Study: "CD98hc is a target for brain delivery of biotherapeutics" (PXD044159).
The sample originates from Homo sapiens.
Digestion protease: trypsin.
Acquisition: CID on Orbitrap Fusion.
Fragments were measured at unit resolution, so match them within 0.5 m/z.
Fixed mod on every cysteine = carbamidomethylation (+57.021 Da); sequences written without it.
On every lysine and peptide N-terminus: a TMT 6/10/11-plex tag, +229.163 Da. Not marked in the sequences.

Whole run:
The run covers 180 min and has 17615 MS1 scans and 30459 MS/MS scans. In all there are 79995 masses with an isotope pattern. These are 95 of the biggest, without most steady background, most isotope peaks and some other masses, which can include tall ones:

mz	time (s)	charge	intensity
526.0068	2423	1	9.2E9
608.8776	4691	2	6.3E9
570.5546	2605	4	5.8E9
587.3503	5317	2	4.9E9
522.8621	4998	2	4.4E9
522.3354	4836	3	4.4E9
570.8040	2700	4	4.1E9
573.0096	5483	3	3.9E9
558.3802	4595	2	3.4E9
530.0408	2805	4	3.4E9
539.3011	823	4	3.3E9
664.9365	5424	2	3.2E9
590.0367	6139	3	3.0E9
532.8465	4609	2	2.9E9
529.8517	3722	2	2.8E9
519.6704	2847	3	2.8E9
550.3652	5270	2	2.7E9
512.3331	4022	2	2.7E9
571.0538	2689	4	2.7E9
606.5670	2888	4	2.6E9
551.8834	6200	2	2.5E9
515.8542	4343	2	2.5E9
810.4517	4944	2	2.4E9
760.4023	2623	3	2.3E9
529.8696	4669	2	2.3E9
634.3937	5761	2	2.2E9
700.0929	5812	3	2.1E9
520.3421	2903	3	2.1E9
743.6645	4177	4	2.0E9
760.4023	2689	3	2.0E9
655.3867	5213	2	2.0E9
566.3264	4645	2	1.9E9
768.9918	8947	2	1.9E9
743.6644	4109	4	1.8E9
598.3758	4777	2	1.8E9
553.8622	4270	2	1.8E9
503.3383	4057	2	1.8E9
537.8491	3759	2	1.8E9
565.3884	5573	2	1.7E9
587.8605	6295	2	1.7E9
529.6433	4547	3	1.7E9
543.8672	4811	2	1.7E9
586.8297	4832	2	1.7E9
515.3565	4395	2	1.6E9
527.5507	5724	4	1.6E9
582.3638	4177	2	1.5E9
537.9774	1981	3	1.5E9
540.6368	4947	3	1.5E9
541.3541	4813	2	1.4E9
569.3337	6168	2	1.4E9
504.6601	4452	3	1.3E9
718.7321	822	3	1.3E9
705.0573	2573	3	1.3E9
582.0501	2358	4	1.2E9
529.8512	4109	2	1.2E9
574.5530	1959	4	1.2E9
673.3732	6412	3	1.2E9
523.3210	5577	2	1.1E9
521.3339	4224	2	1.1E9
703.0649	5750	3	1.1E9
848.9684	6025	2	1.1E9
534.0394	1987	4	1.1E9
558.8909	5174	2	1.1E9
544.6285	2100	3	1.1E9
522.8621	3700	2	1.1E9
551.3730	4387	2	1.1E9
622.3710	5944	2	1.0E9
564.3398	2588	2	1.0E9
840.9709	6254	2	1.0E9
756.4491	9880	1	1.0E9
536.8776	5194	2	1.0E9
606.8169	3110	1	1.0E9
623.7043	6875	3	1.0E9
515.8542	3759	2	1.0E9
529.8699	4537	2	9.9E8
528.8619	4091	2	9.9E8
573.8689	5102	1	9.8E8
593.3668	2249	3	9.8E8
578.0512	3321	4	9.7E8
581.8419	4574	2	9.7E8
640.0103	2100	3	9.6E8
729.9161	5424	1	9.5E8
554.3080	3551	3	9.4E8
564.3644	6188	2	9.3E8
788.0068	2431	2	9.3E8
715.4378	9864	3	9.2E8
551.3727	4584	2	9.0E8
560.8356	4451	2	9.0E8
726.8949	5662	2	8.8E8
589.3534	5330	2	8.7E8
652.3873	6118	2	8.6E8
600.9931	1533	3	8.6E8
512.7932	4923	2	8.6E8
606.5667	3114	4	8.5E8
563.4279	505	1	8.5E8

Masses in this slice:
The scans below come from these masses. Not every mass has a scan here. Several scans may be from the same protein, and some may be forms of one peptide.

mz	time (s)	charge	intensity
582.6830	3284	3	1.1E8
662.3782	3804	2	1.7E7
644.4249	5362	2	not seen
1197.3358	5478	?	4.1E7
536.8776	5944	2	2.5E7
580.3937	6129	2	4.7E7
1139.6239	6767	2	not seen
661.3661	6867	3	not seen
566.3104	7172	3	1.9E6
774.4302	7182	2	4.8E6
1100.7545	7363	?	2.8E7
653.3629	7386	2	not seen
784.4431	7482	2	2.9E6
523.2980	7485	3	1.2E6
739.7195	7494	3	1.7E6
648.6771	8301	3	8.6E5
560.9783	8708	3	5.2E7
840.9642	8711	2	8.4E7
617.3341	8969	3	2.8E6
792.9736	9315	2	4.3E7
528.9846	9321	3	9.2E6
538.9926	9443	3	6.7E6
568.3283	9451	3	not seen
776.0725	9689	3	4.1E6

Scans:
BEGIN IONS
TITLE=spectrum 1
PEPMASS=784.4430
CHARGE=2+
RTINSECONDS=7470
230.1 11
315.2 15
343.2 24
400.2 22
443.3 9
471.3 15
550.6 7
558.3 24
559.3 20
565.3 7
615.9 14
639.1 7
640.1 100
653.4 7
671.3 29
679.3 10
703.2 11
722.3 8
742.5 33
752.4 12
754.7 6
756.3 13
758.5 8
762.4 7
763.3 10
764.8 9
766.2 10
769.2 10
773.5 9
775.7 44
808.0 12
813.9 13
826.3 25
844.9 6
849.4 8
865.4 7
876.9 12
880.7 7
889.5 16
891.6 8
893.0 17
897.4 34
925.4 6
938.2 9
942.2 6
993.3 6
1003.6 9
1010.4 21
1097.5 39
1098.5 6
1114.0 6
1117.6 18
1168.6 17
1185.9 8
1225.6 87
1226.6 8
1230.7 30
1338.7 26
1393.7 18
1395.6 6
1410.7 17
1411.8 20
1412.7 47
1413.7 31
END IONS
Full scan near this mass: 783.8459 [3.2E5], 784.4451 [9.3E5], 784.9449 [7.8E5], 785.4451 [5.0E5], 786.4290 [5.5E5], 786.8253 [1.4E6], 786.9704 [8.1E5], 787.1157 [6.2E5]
ID: LGASLAFNNIYR, secure, 99%
Source protein: DNA-dependent protein kinase catalytic subunit (PRKDC, P78527)
Fragment ions: a(1) = 315.2, b(1) = 343.2, b(2) = 400.2, a(3) = 443.3, b(3) = 471.3, b(4) = 558.3, y(4) = 565.3, b(5)-H2O = 653.4, b(5) = 671.3, y(5) = 679.3, b(6) = 742.5, p-H2O++ = 775.7, y(6) = 826.3, b(7) = 889.5, y(7) = 897.4, b(8) = 1003.6, y(8) = 1010.4, y(9) = 1097.5, y(9) isotope = 1098.5, b(9) = 1117.6, y(10) = 1168.6, y(11) = 1225.6, y(11) isotope = 1226.6, b(10) = 1230.7, b(11) = 1393.7

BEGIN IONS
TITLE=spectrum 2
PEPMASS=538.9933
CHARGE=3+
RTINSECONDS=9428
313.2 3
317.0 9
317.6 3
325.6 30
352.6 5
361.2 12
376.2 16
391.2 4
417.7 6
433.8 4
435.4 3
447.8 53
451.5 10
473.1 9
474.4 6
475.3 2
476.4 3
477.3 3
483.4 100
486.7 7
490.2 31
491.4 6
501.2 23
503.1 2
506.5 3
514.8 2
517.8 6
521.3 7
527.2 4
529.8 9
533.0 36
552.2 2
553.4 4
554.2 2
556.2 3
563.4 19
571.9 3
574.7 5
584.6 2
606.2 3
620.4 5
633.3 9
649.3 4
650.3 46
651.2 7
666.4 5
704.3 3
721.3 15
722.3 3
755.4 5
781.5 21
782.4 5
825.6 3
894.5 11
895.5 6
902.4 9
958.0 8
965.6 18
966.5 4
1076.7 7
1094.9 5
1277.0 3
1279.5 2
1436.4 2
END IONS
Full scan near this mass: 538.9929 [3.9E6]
ID: LPLLDIACNK, secure, 99%
Source protein: Phytanoyl-CoA hydroxylase-interacting protein (PHYHIP, Q92561)
Fragment ions: y(3)++ = 325.6, y(4)++ = 361.2, y(1) = 376.2, b(5)++ = 391.2, y(5)++ = 417.7, b(6)++ = 447.8, b(7)-H2O++ = 474.4, b(7)++ = 483.4, y(2) = 490.2, y(2) isotope = 491.4, p-H2O+++ = 533.0, b(3) = 553.4, b(8)++ = 563.4, b(9)++ = 620.4, y(3)-NH3 = 633.3, y(3) = 650.3, y(3) isotope = 651.2, b(4) = 666.4, y(4)-NH3 = 704.3, y(4) = 721.3, y(4) isotope = 722.3, b(5) = 781.5, b(5) isotope = 782.4, b(6) = 894.5, b(6) isotope = 895.5, b(7) = 965.6, b(7) isotope = 966.5

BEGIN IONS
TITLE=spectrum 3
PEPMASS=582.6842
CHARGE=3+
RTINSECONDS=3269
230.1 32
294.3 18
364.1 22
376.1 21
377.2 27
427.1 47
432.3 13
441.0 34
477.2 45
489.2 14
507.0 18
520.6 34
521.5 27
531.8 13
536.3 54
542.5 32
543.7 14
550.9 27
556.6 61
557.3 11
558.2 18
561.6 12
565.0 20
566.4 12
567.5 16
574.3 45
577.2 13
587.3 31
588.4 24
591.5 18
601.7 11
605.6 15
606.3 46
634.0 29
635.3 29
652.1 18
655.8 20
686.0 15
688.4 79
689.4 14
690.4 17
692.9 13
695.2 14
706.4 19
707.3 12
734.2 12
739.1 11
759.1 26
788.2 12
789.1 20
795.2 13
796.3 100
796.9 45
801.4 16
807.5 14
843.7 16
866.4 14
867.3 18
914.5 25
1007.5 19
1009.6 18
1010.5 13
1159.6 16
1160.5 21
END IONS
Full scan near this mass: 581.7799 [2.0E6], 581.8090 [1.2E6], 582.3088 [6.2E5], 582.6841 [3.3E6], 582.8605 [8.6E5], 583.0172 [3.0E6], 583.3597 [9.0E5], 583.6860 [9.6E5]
ID: KPPVCAVCK, secure, 99%
Source protein: Tensin-2 (TNS2, Q63HR2)
Fragment ions: b(1)++ = 294.3, y(1) = 376.1, b(4)++ = 441.0, b(5)++ = 520.6, y(7)++ = 531.8, y(2) = 536.3, b(6)++ = 556.6, b(1) = 587.3, b(7)++ = 606.3, b(8)++ = 686.0, y(4) = 706.4, y(5) = 866.4, y(8) = 1159.6

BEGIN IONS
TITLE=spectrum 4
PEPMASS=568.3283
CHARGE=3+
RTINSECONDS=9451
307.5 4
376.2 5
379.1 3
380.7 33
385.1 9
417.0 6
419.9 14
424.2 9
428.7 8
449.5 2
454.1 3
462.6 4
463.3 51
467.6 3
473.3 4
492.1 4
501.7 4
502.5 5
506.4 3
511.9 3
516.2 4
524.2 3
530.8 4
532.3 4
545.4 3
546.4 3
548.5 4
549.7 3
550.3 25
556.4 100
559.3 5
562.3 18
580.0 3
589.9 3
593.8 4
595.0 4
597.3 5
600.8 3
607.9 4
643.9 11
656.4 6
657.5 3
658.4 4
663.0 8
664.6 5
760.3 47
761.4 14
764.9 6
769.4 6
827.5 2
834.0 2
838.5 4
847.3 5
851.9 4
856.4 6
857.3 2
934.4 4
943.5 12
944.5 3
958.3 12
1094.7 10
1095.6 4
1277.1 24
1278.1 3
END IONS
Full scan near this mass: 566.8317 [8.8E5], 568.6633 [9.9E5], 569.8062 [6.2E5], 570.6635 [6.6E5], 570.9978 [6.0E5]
ID: LLAELSSPFVNQR, secure, 99%
Source protein: TLC domain-containing protein 4 (TLCD4, Q96MV1)
Fragment ions: y(6)++ = 380.7, b(5)++ = 385.1, b(6)-H2O++ = 419.9, y(7)++ = 424.2, b(6)++ = 428.7, b(7)-H2O++ = 463.3, y(8)++ = 467.6, y(4) = 516.2, y(9)++ = 524.2, p-H2O+++ = 562.3, b(10)++ = 643.9, b(4) = 656.4, b(4) isotope = 657.5, y(6) = 760.3, y(6) isotope = 761.4, b(12)++ = 764.9, b(5) = 769.4, y(7) = 847.3, b(6) = 856.4, b(6) isotope = 857.3, y(8) = 934.4, b(7) = 943.5, b(7) isotope = 944.5

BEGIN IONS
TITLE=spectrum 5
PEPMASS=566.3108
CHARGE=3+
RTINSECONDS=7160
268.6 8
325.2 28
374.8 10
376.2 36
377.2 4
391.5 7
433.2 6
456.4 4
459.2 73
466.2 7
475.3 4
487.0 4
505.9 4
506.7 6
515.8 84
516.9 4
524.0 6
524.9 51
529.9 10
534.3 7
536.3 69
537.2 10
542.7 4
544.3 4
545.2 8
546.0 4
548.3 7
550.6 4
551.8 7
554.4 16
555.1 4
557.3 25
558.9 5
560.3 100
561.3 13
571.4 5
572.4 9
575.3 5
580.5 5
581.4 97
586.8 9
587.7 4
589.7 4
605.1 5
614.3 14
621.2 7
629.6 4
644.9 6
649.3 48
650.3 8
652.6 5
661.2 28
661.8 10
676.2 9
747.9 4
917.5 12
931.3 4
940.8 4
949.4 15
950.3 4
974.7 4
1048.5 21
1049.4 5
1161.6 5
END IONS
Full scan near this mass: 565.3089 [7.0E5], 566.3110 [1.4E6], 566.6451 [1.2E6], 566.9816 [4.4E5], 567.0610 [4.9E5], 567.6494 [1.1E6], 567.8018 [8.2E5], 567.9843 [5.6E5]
ID: WLM(+15.99)DGTVLCK, probable, 95%
Source protein: Transgelin-3 (TAGLN3, Q9UI15)
Fragment ions: y(2)++ = 268.6, y(3)++ = 325.2, y(4)++ = 374.8, y(1) = 376.2, y(1) isotope = 377.2, b(6)-H2O++ = 466.2, b(6)++ = 475.3, b(7)-H2O++ = 515.8, b(7)++ = 524.9, y(2) = 536.3, y(2) isotope = 537.2, p-H2O+++ = 560.3, b(8)-H2O++ = 572.4, b(8)++ = 581.4, y(3) = 649.3, y(3) isotope = 650.3, b(9)++ = 661.2, b(3) = 676.2, b(6) = 949.4, b(6) isotope = 950.3, b(7) = 1048.5, b(7) isotope = 1049.4, b(8) = 1161.6

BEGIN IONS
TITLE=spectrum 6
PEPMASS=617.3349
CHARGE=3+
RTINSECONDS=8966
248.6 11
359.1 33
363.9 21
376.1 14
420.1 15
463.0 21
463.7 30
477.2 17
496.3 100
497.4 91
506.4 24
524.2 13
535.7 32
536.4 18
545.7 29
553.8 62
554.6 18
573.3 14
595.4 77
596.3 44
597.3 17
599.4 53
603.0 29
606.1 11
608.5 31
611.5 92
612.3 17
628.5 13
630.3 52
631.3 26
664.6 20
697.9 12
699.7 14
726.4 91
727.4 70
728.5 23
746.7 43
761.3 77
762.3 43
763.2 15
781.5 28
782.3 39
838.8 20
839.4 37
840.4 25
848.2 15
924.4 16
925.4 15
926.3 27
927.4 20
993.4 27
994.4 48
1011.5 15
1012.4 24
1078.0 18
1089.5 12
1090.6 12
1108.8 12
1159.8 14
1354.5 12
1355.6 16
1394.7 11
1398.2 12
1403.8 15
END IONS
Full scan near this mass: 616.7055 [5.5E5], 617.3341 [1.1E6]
ID: ETGLMYSIMVHALR, secure, 99%
Source protein: DNA-dependent protein kinase catalytic subunit (PRKDC, P78527)
Fragment ions: y(4)++ = 248.6, y(3) or b(1) = 359.1, y(6)++ or y(9)+++ = 363.9, y(7)++ = 420.1, y(8)++ = 463.7, y(4) = 496.3, b(7)++ = 506.4, y(9)++ = 545.7, b(8)-H2O++ = 553.8, y(5) = 595.4, p-H2O+++ = 611.5, b(9)++ = 628.5, b(4) = 630.3, b(4) isotope = 631.3, y(6) = 726.4, y(13)++ or b(11)++ = 746.7, b(5) = 761.3, b(5) isotope = 762.3, b(12)++ = 782.3, b(13)++ = 838.8, y(7) = 839.4, y(7) isotope = 840.4, b(6) = 924.4, y(8) = 926.3, y(8) isotope = 927.4, b(7)-H2O = 993.4, b(7) = 1011.5, y(9) = 1089.5, b(10) = 1354.5

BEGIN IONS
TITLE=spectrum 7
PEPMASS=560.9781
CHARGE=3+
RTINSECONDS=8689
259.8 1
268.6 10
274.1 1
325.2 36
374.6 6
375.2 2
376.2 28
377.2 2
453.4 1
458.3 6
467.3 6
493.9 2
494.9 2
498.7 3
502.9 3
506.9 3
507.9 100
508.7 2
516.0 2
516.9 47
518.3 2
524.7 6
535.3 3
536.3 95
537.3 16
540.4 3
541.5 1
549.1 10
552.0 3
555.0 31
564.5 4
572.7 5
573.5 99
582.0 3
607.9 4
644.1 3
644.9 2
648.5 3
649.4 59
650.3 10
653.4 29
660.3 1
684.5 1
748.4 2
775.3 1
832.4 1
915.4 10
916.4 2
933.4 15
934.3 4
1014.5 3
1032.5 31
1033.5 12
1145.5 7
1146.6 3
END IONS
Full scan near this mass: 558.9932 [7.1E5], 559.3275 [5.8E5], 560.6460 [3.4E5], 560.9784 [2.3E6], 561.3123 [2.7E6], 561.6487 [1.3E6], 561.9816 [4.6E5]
Against scan 5, this peptide measures about 16.00 Da lighter. Shared peaks include that scan's y(1), y(2), y(2)++, y(3), y(3)++ and y(4)++. Shifted by that mass, divided by the ion's charge: that scan's b(3) to 660.3, b(6) to 933.4, b(6)++ to 467.3, b(7) to 1032.5, b(7)++ to 516.9.
ID: WLMDGTVLCK, secure, 99%
Source protein: Transgelin-3 (TAGLN3, Q9UI15)
Fragment ions: y(2)++ = 268.6, y(3)++ = 325.2, y(4)++ = 374.6, y(1) = 376.2, y(1) isotope = 377.2, b(6)-H2O++ = 458.3, b(6)++ = 467.3, b(7)-H2O++ = 507.9, b(7)++ = 516.9, y(2) = 536.3, y(2) isotope = 537.3, p-H2O+++ = 555.0, b(8)-H2O++ = 564.5, b(8)++ = 573.5, y(3) = 649.4, y(3) isotope = 650.3, b(9)++ = 653.4, b(3) = 660.3, y(4) = 748.4, b(4) = 775.3, b(5) = 832.4, b(6)-H2O = 915.4, b(6)-H2O isotope = 916.4, b(6) = 933.4, b(6) isotope = 934.3, b(7)-H2O = 1014.5, b(7) = 1032.5, b(7) isotope = 1033.5, b(8) = 1145.5, b(8) isotope = 1146.6

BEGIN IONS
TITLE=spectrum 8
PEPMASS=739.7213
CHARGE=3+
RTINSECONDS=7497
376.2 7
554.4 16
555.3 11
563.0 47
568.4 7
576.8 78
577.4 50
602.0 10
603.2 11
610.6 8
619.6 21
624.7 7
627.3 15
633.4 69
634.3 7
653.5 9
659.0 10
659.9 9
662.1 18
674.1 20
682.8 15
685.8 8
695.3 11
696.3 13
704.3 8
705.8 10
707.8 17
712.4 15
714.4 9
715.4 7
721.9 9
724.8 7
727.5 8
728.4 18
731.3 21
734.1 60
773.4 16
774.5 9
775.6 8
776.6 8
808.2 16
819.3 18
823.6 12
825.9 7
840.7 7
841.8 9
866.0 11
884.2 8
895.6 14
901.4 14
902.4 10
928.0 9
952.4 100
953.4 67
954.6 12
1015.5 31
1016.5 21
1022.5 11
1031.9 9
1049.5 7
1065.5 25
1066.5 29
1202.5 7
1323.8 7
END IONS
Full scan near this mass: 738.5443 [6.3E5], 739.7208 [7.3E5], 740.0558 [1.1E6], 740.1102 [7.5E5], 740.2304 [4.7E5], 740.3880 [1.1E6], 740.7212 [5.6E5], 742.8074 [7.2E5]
ID: MIEAVQNHIGSLNWGYR, secure, 99%
Source protein: Thioredoxin reductase 1, cytoplasmic (TXNRD1, Q16881)
Fragment ions: b(8)++ = 576.8, y(10)++ = 602.0, b(3) = 603.2, b(9)++ = 633.4, y(11)++ = 659.0, b(10)++ = 662.1, y(5) = 695.3, b(11)-H2O++ = 696.3, b(11)++ = 705.8, b(5) = 773.4, b(5) isotope = 774.5, y(6) or y(14)++ = 808.2, b(6) = 901.4, y(8) = 952.4, y(8) isotope = 953.4, b(7) = 1015.5, b(7) isotope = 1016.5, b(16)++ = 1022.5, y(9) = 1065.5, y(10) = 1202.5

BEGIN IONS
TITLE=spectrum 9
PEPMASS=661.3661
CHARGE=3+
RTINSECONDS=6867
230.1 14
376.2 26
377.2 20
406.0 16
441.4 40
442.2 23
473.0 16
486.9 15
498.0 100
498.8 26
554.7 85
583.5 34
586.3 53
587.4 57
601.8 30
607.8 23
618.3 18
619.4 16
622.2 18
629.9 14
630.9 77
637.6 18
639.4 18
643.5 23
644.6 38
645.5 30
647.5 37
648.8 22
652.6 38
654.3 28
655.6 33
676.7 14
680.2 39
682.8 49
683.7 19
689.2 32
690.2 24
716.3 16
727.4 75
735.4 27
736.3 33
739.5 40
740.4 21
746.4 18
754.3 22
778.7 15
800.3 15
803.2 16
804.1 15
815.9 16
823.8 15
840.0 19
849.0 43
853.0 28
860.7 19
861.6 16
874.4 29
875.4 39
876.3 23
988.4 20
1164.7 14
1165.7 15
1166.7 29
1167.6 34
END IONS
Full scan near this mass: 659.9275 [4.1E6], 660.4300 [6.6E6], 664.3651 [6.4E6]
ID: LMHQ(+0.98)AALLGQALQDSR, uncertain, 60%; LMHQAALLGQ(+0.98)ALQDSR, outside chance, 15%; LMHQAALLGQALQDSR picked at isotope +1, outside chance, 5%
Source protein: Thioredoxin reductase 1, cytoplasmic (TXNRD1, Q16881)
Fragment ions (first sequence): b(8)++ = 554.7, b(9)++ = 583.5, y(11)++ = 586.3, y(5) = 618.3, y(12)++ = 622.2, b(10)++ = 647.5, p-H2O+++ = 655.6, b(11)++ = 682.8, y(6) = 689.2, b(12)++ = 739.5, y(8) = 874.4, b(9) = 1165.7

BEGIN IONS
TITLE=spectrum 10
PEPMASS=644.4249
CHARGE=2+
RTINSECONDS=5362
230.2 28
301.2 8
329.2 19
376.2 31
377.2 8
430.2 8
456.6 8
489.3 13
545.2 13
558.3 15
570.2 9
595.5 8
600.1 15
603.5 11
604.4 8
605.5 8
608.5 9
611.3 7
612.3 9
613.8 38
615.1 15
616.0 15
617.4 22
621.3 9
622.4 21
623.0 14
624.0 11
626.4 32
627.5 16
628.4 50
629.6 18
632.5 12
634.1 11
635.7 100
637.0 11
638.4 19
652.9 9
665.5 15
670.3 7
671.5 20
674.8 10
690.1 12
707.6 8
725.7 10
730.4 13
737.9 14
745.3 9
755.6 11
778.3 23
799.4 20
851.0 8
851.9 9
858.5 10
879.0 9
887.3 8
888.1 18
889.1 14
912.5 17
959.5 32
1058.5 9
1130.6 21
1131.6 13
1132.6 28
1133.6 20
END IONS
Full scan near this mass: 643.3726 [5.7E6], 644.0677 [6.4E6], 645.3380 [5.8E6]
ID: VTQLQLK, secure, 99%
Source protein: Isoform 2 of Rho guanine nucleotide exchange factor 11 (ARHGEF11, O15085-2)
Fragment ions: a(1) = 301.2, b(1) = 329.2, y(1) = 376.2, y(1) isotope = 377.2, b(2) = 430.2, y(2) = 489.3, b(3) = 558.3, y(3) = 617.4, p-H2O++ = 635.7, b(4) = 671.5, y(4) = 730.4, b(5) = 799.4, y(5) = 858.5, b(6) = 912.5, y(6) = 959.5

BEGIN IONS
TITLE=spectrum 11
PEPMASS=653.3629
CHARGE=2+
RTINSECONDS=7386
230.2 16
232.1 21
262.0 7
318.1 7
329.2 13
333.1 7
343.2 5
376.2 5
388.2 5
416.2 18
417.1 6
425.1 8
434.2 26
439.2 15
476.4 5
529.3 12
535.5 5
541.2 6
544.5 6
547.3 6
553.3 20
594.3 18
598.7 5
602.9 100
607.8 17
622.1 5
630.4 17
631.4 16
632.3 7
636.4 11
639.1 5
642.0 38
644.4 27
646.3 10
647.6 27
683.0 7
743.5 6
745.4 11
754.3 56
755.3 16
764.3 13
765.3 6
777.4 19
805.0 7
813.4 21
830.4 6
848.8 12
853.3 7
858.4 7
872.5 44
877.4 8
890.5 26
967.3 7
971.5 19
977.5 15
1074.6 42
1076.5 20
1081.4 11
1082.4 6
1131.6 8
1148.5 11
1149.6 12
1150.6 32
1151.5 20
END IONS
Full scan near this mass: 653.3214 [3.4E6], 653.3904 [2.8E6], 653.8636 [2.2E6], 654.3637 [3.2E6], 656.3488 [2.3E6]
ID: WLTLEVCR, probable, 90%
Source protein: Muscleblind-like protein 2 (MBNL2, Q5VZF2) (or a close relative)
Fragment ions: y(2)-NH3 = 318.1, a(1) = 388.2, b(1) = 416.2, b(1) isotope = 417.1, y(3) = 434.2, b(2) = 529.3, b(3) = 630.4, p-H2O++ = 644.4, b(4) = 743.5, y(6) = 777.4, b(5) = 872.5, y(7) = 890.5, b(6) = 971.5, b(7) = 1131.6

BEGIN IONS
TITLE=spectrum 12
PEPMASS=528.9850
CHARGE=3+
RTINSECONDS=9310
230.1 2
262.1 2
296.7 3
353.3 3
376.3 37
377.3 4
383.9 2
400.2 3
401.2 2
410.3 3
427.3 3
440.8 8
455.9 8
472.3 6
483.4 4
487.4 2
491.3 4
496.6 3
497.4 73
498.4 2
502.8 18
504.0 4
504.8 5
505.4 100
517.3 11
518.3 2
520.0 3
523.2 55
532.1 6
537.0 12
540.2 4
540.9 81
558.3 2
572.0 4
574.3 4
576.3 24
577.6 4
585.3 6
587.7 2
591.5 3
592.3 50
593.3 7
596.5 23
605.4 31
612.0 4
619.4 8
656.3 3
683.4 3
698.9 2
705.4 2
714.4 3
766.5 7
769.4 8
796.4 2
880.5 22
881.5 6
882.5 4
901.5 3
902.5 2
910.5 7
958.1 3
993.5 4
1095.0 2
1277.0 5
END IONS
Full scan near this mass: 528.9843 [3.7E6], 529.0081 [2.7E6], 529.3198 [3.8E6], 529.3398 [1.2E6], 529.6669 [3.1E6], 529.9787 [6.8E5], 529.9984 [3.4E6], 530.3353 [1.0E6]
ID: YLLFNLSEK, secure, 99%
Source protein: Tensin-2 (TNS2, Q63HR2)
Fragment ions: y(3)++ = 296.7, y(4)++ = 353.3, y(1) = 376.3, y(1) isotope = 377.3, b(4)++ = 383.9, y(5)++ = 410.3, b(5)++ = 440.8, y(2)-H2O = 487.4, b(6)++ = 497.4, y(2) = 505.4, p-H2O+++ = 523.2, b(7)++ = 540.9, y(3)-H2O = 574.3, y(3) = 592.3, y(3) isotope = 593.3, b(8)-H2O++ = 596.5, b(8)++ = 605.4, b(3) = 619.4, y(4) = 705.4, b(4) = 766.5, b(5) = 880.5, b(5) isotope = 881.5, b(6) = 993.5

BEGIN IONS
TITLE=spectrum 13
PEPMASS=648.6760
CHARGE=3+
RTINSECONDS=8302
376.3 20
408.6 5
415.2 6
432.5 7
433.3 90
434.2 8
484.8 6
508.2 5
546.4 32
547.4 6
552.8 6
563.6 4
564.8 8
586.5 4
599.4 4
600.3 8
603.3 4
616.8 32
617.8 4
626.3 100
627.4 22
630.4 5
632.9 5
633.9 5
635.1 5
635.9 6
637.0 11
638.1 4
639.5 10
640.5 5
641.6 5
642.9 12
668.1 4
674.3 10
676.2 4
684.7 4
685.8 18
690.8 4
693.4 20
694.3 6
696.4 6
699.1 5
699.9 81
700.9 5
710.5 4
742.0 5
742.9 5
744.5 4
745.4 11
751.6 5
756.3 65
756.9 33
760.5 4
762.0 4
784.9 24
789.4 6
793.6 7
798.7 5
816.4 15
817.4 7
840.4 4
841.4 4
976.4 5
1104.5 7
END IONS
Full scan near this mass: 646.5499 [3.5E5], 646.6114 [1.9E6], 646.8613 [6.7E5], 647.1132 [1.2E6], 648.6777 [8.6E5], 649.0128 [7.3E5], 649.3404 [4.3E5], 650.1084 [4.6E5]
ID: EMLAAACQM(+15.99)FLGK, secure, 99%
Source protein: Flotillin-1 (FLOT1, O75955)
Fragment ions: y(1) = 376.3, b(6)++ = 408.6, y(2)-H2O = 415.2, y(2) = 433.3, y(2) isotope = 434.2, y(6)++ = 484.8, y(3) = 546.4, y(3) isotope = 547.4, b(8)++ = 552.8, y(7)++ = 564.8, y(8)++ = 600.3, b(3) = 603.3, b(9)++ = 626.3, y(9)++ = 635.9, p-H2O+++ = 642.9, b(4) = 674.3, y(4) = 693.4, y(4) isotope = 694.3, b(10)++ = 699.9, b(5) = 745.4, b(11)++ = 756.3, b(12)++ = 784.9, b(6) = 816.4, b(6) isotope = 817.4, y(5) = 840.4, b(7) = 976.4, b(8) = 1104.5

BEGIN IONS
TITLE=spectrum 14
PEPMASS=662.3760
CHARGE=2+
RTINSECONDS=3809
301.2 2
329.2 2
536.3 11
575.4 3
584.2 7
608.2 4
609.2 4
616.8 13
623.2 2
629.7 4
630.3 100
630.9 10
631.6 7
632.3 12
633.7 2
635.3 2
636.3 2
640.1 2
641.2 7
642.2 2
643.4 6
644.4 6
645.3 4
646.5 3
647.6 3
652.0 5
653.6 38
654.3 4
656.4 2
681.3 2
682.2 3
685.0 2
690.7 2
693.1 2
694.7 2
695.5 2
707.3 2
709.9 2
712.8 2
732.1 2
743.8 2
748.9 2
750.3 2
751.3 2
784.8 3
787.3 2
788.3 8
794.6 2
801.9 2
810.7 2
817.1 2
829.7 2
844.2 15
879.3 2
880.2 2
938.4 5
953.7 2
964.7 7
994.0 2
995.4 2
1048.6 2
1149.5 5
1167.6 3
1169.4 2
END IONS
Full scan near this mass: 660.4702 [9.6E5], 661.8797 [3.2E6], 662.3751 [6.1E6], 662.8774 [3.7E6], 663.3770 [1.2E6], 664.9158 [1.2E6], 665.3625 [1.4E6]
ID: RLCEIFTR, probable, 90%
Source protein: CLIP-associating protein 2 (CLASP2, O75122) (or a close relative)
Fragment ions: y(4) = 536.3, b(3)-H2O = 641.2, p-H2O++ = 653.6, b(4) = 788.3, y(7) = 938.4, b(7) = 1149.5

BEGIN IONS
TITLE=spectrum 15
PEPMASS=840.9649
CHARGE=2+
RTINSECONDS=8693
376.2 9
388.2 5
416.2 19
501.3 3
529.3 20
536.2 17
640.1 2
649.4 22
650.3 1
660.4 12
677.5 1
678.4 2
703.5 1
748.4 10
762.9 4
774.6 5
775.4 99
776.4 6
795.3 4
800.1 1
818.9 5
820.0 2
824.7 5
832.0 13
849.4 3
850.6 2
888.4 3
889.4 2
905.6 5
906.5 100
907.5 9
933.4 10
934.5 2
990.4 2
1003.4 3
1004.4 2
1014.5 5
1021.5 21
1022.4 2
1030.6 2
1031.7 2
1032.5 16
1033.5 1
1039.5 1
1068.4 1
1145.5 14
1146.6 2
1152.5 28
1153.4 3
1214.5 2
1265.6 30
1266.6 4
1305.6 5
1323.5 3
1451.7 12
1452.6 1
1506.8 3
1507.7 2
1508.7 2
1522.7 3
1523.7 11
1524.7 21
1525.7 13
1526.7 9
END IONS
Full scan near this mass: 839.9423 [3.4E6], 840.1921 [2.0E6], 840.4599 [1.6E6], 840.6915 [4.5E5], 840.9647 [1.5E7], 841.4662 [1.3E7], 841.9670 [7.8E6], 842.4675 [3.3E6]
The same neutral mass as scan 7, in a different charge state and at about the same time. The peaks in common include scan 7's b(4), b(6), b(7), b(8), y(1), y(2), y(3) and y(4).
ID: WLMDGTVLCK, secure, 99%
Source protein: Transgelin-3 (TAGLN3, Q9UI15)
Fragment ions: y(1) = 376.2, a(1) = 388.2, b(1) = 416.2, a(2) = 501.3, b(2) = 529.3, y(2) = 536.2, y(3) = 649.4, y(3) isotope = 650.3, b(3) = 660.4, y(4) = 748.4, b(4) = 775.4, b(4) isotope = 776.4, p-H2O++ = 832.0, y(5) = 849.4, y(5) isotope = 850.6, y(6)-H2O = 888.4, y(6) = 906.5, y(6) isotope = 907.5, b(6) = 933.4, b(6) isotope = 934.5, y(7)-H2O = 1003.4, b(7)-H2O = 1014.5, y(7) = 1021.5, y(7) isotope = 1022.4, b(7) = 1032.5, b(7) isotope = 1033.5, b(8) = 1145.5, b(8) isotope = 1146.6, y(8) = 1152.5, y(8) isotope = 1153.4, y(9) = 1265.6, y(9) isotope = 1266.6, b(9) = 1305.6

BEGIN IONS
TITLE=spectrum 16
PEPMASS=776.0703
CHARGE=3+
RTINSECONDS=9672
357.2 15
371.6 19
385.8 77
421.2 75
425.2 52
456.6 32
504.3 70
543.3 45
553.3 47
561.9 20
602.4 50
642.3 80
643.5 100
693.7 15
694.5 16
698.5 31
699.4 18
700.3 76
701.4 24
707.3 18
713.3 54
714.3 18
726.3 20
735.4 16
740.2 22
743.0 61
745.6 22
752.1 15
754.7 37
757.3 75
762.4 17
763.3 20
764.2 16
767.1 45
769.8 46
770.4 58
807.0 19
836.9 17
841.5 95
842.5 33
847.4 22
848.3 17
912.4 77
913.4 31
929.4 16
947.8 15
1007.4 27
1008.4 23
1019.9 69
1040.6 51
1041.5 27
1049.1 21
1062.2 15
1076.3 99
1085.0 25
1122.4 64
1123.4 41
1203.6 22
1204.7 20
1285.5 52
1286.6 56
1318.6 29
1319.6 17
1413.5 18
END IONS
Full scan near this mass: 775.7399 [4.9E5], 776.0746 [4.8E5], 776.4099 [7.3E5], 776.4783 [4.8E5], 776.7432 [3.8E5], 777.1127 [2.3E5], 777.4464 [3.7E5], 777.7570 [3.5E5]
ID: SLLVAGAAQYDCFFQHLR picked at isotope +1, probable, 90%
Source protein: CLIP-associating protein 2 (CLASP2, O75122)
Fragment ions: b(5)++ = 357.2, y(3) = 425.2, y(7)++ = 504.3, b(3) = 543.3, y(4) = 553.3, y(8)++ or y(14)+++ = 561.9, b(10)++ = 602.4, b(4) = 642.3, y(9)++ = 643.5, y(5) = 700.3, y(5) isotope = 701.4, y(10)++ = 707.3, b(12)++ = 740.2, y(11)++ = 743.0, p-H2O+++ = 769.8, b(6) = 770.4, y(13)++ = 807.0, b(7) = 841.5, y(6) = 847.4, b(8) = 912.4, b(8) isotope = 913.4, y(7) = 1007.4, b(16)++ = 1019.9, b(9) = 1040.6, b(9) isotope = 1041.5, b(17)++ = 1076.3, y(8) = 1122.4, y(8) isotope = 1123.4, b(10) = 1203.6, b(10) isotope = 1204.7, y(9) = 1285.5, b(11) = 1318.6, b(11) isotope = 1319.6, y(10) = 1413.5

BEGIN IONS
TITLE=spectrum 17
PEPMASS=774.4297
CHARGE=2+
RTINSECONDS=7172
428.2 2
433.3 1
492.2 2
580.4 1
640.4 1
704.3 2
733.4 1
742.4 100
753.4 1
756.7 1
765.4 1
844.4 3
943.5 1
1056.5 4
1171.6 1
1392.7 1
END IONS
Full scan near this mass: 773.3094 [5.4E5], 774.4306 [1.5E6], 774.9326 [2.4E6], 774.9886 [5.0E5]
ID: M(+15.99)DLVTYFGK, probable, 90%
Source protein: 2',3'-cyclic-nucleotide 3'-phosphodiesterase (CNP, P09543)
Fragment ions: y(2) = 433.3, b(2) = 492.2, b(4) = 704.3, y(5) = 844.4, y(7) = 1056.5

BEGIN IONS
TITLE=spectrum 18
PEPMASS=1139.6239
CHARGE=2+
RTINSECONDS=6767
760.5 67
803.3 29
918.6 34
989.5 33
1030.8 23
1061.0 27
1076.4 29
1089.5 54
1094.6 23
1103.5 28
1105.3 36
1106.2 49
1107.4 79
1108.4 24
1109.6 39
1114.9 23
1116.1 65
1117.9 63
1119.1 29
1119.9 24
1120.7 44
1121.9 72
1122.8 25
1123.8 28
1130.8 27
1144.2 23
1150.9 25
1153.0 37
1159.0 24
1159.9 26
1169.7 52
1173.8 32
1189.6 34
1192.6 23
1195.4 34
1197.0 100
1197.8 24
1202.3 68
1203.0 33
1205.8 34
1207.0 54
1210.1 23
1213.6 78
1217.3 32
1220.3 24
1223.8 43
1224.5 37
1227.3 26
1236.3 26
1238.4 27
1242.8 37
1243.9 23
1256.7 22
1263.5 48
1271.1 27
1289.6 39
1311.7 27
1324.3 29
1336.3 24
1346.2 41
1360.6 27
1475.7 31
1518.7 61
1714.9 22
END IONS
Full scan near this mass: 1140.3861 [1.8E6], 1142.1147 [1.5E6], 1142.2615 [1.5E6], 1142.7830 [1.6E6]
ID: GSTLSQWSLGNGTPVTSK, probable, 90%
Source protein: Endoplasmic reticulum metallopeptidase 1 (ERMP1, Q7Z2K6)
Fragment ions: y(5) = 760.5, b(6) = 803.3, b(7) = 989.5, b(8) = 1076.4, y(9) = 1089.5, p-H2O++ = 1130.8, b(9) = 1189.6, y(11) = 1289.6, b(11) = 1360.6, y(12) = 1475.7, b(13) = 1518.7, b(15) = 1714.9

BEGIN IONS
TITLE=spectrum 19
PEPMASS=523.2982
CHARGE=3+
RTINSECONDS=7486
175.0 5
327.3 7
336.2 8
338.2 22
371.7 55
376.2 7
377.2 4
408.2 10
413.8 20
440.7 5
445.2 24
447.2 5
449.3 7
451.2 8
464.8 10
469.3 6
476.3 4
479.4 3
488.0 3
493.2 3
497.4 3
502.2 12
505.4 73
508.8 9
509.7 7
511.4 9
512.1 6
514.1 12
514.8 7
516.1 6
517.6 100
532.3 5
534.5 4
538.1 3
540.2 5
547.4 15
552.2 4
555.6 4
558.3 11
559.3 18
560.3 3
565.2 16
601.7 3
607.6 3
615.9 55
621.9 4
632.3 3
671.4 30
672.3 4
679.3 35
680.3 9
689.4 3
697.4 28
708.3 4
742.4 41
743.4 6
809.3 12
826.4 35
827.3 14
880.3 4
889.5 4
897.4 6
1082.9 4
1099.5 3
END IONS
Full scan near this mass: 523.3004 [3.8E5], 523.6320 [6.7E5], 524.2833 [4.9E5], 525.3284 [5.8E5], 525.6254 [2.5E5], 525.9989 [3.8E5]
The same neutral mass as scan 1, in a different charge state and at about the same time. Recurring here: scan 1's b(4), b(5), b(6), b(7), y(4), y(5), y(6) and y(7).
ID: LGASLAFNNIYR, secure, 99%
Source protein: DNA-dependent protein kinase catalytic subunit (PRKDC, P78527)
Fragment ions: y(1) = 175.0, b(5)++ = 336.2, y(2) = 338.2, b(6)++ = 371.7, y(6)++ = 413.8, b(7)++ = 445.2, y(7)++ = 449.3, y(3) = 451.2, b(8)++ = 502.2, y(8)++ = 505.4, p-H2O+++ = 517.6, b(4) = 558.3, b(9)++ = 559.3, y(4) = 565.2, b(10)++ = 615.9, b(5) = 671.4, b(5) isotope = 672.3, y(5) = 679.3, y(5) isotope = 680.3, b(11)++ = 697.4, b(6) = 742.4, b(6) isotope = 743.4, y(6)-NH3 = 809.3, y(6) = 826.4, y(6) isotope = 827.3, y(7)-NH3 = 880.3, b(7) = 889.5, y(7) = 897.4, b(9)-H2O = 1099.5

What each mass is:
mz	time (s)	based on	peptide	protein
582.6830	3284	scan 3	KPPVCAVCK	TNS2
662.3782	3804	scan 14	RLCEIFTR	CLASP2 (or a close relative)
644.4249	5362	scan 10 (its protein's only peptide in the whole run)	VTQLQLK	ARHGEF11 (rests on one peptide)
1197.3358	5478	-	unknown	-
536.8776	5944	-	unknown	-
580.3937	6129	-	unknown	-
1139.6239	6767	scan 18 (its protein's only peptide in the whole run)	GSTLSQWSLGNGTPVTSK	ERMP1 (rests on one peptide)
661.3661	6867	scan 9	LMHQ(+0.98)AALLGQALQDSR (modification uncertain)	TXNRD1
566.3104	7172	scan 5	WLM(+15.99)DGTVLCK	TAGLN3
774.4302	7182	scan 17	M(+15.99)DLVTYFGK	CNP
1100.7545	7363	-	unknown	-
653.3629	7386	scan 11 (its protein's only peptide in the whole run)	WLTLEVCR	MBNL2 (or a close relative) (rests on one peptide)
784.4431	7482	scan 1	LGASLAFNNIYR	PRKDC
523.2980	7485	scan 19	LGASLAFNNIYR	PRKDC
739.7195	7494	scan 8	MIEAVQNHIGSLNWGYR	TXNRD1
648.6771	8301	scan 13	EMLAAACQM(+15.99)FLGK	FLOT1
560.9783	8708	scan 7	WLMDGTVLCK	TAGLN3
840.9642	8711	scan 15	WLMDGTVLCK	TAGLN3
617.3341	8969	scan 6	ETGLMYSIMVHALR	PRKDC
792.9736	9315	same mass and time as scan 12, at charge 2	YLLFNLSEK	TNS2
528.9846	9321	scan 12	YLLFNLSEK	TNS2
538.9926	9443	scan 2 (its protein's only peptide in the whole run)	LPLLDIACNK	PHYHIP (rests on one peptide)
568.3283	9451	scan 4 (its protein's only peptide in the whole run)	LLAELSSPFVNQR	TLCD4 (rests on one peptide)
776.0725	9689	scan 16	SLLVAGAAQYDCFFQHLR picked at isotope +1	CLASP2

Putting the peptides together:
- Scans 1, 6 and 19: 2 peptides of DNA-dependent protein kinase catalytic subunit (PRKDC, P78527). These scans cover residues 1076-1087 and 3976-3989 of its 4128 residues.
- Scans 3 and 12: 2 peptides of Tensin-2 (TNS2, Q63HR2). These scans cover residues 42-50 and 173-181 of its 1409 residues.
- Scans 8 and 9: 2 peptides of Thioredoxin reductase 1, cytoplasmic (TXNRD1, Q16881). These scans cover residues 219-234 and 251-267 of its 649 residues.
- Scans 14 and 16: 2 peptides of CLIP-associating protein 2 (CLASP2, O75122). These scans cover residues 118-135 and 694-701 of its 1294 residues. 1 of the peptides could also come from a close relative.